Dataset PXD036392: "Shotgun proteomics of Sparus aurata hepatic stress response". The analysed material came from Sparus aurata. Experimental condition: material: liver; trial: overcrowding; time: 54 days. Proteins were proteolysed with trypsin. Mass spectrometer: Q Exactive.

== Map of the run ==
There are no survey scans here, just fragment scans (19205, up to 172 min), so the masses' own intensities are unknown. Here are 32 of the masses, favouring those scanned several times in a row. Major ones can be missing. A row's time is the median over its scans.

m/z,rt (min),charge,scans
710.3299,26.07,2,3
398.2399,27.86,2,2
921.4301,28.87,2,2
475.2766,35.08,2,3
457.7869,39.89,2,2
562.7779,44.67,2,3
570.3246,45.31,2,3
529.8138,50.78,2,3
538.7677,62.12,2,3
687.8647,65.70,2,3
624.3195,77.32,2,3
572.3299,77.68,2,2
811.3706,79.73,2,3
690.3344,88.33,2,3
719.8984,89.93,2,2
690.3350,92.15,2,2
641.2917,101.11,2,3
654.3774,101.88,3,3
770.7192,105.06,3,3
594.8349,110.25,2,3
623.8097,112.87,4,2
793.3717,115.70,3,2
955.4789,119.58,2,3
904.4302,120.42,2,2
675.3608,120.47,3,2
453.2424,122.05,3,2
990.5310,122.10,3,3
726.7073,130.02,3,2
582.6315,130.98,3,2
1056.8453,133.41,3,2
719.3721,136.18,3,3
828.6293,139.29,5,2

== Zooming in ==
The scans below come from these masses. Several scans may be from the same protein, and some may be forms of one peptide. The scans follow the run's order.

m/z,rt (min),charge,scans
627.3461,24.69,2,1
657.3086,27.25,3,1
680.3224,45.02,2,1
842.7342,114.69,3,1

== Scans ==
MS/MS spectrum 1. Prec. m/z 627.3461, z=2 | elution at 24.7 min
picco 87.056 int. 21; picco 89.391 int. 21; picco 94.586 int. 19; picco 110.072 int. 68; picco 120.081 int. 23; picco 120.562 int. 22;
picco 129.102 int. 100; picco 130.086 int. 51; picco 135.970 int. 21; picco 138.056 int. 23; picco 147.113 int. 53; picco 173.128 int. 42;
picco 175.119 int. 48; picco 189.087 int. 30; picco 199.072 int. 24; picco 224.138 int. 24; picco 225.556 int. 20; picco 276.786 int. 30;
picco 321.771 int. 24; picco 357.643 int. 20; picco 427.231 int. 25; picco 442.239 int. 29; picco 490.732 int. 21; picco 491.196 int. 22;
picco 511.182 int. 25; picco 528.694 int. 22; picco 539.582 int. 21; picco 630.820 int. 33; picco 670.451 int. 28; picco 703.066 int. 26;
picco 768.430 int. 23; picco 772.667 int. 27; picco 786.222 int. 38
Proposed sequence: unknown

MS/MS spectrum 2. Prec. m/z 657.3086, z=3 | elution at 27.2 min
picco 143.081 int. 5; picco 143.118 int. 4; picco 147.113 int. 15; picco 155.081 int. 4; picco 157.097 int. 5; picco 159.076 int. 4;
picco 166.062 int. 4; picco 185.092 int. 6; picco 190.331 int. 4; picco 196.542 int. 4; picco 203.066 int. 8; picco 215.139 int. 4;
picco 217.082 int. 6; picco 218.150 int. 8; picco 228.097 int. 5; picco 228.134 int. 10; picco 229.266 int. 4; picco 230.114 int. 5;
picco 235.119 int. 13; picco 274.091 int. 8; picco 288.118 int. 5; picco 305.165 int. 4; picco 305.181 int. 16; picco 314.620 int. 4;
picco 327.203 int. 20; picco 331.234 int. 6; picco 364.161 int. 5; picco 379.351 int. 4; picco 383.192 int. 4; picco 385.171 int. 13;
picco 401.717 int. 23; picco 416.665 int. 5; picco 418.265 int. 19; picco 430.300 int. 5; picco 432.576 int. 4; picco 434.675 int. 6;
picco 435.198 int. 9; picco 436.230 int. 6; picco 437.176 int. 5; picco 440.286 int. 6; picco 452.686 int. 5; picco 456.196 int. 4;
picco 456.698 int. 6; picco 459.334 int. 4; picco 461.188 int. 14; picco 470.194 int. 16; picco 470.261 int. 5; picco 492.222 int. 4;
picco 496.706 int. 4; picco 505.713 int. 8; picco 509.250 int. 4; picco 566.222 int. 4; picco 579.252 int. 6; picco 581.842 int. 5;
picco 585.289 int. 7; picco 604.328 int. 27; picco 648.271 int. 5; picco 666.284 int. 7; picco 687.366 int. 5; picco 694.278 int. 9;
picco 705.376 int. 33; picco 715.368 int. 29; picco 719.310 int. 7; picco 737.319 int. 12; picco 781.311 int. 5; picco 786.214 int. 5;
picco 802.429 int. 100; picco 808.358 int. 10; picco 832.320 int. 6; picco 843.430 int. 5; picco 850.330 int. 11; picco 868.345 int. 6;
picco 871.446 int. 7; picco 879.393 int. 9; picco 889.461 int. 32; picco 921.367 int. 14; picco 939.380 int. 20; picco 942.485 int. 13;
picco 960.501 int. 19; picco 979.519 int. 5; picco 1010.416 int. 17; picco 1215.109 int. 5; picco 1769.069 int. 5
Proposed sequence: SDPHEAGSSAAASPTGELSAK
How sure: 99%
Runners-up: -
Source protein: Adenosylhomocysteinase like 2 (AHCYL2, A0A671W028)
Fragment annotation: 143.081 (AA internal); 147.113 (y1); 157.097 (SP-CO internal); 159.076 (SA internal); 185.092 (SP internal); 203.066 (b2); 218.150 (y2); 230.114 (SAA internal); 235.119 (PH internal); 288.118 (TGE internal); 305.181 (y3); 364.161 (PHE internal); 385.171 (PTGE internal); 401.717 (y8²⁺); 418.265 (y4); 434.675 (b9²⁺); 435.198 (PHEA internal); 436.230 (y9-H2O²⁺); 437.176 (b4); 461.188 (b10-H2O²⁺); 470.194 (b10²⁺); 492.222 (PHEAG internal); 496.706 (b11-H2O²⁺); 505.713 (b11²⁺); 566.222 (b5); 579.252 (PHEAGS internal); 585.289 (PTGELS internal); 604.328 (y6); 666.284 (a7); 687.366 (y7-H2O); 694.278 (b7); 705.376 (y7); 781.311 (b8); 802.429 (y8); 850.330 (b9-H2O); 868.345 (b9); 871.446 (y9-H2O); 889.461 (y9); 921.367 (b10-H2O); 939.380 (b10); 942.485 (y10-H2O); 960.501 (y10); 1010.416 (b11)

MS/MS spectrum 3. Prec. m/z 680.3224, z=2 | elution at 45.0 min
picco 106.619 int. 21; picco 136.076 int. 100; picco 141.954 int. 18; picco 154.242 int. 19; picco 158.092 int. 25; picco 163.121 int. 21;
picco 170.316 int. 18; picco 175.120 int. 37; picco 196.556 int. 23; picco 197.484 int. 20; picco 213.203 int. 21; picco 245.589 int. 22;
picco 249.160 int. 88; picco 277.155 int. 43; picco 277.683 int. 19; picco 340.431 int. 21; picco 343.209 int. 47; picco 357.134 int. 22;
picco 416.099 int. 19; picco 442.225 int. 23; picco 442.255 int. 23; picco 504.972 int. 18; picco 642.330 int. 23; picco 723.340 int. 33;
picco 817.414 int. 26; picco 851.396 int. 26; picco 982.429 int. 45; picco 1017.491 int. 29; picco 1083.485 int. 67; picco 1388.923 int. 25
Proposed sequence: YITMQQEYQR
How sure: 99%
Runners-up: -
Source protein: Si:ch211-255i20.3 (si:ch211-255i20.3, A0A671Y344)
Fragment annotation: 136.076 (Y immonium); 158.092 (y1-NH3); 175.120 (y1); 249.160 (a2); 277.155 (b2); 723.340 (y5); 851.396 (y6); 982.429 (y7); 1083.485 (y8)

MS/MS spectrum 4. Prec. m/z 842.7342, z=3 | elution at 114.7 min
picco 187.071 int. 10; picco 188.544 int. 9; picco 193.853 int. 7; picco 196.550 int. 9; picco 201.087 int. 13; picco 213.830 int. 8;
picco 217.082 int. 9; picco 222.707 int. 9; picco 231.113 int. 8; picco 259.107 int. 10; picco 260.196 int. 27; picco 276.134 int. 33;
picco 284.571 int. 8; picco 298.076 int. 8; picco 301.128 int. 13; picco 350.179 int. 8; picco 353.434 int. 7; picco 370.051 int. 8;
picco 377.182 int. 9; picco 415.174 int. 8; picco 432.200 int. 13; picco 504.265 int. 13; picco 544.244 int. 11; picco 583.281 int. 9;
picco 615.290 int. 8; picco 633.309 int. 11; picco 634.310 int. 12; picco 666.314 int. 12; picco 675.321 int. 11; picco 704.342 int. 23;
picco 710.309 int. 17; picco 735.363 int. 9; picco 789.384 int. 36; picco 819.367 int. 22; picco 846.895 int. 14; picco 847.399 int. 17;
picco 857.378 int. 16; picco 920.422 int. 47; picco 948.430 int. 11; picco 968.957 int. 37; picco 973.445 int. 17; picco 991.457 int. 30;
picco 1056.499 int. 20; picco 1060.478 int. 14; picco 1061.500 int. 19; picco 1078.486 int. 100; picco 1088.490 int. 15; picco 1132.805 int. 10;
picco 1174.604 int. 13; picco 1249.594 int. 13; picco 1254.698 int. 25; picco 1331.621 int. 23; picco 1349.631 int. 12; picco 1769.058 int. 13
Proposed sequence: FQTIYHTLEDTVSATDAEEDLK
How sure: 99%
Runners-up: -
Source protein: Protein kinase C and casein kinase substrate in neurons 2 (PACSIN2, A0A671VY08)
Fragment annotation: 187.071 (DA internal); 201.087 (AE internal); 217.082 (DT internal); 259.107 (b2-NH3); 260.196 (y2); 276.134 (b2); 301.128 (YH internal); 377.182 (b3); 504.265 (y4); 633.309 (y5); 666.314 (b11-H2O²⁺); 675.321 (b11²⁺); 704.342 (y6); 819.367 (y7); 920.422 (y8); 973.445 (y9-H2O); 991.457 (y9); 1060.478 (y10-H2O); 1078.486 (y10); 1331.621 (b11-H2O); 1349.631 (b11)

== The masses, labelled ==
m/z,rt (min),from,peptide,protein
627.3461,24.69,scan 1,not assigned,-
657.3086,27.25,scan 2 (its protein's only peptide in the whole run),SDPHEAGSSAAASPTGELSAK,AHCYL2 (rests on one peptide)
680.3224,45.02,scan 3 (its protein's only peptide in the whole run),YITMQQEYQR,si:ch211-255i20.3 (rests on one peptide)
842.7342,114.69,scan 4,FQTIYHTLEDTVSATDAEEDLK,PACSIN2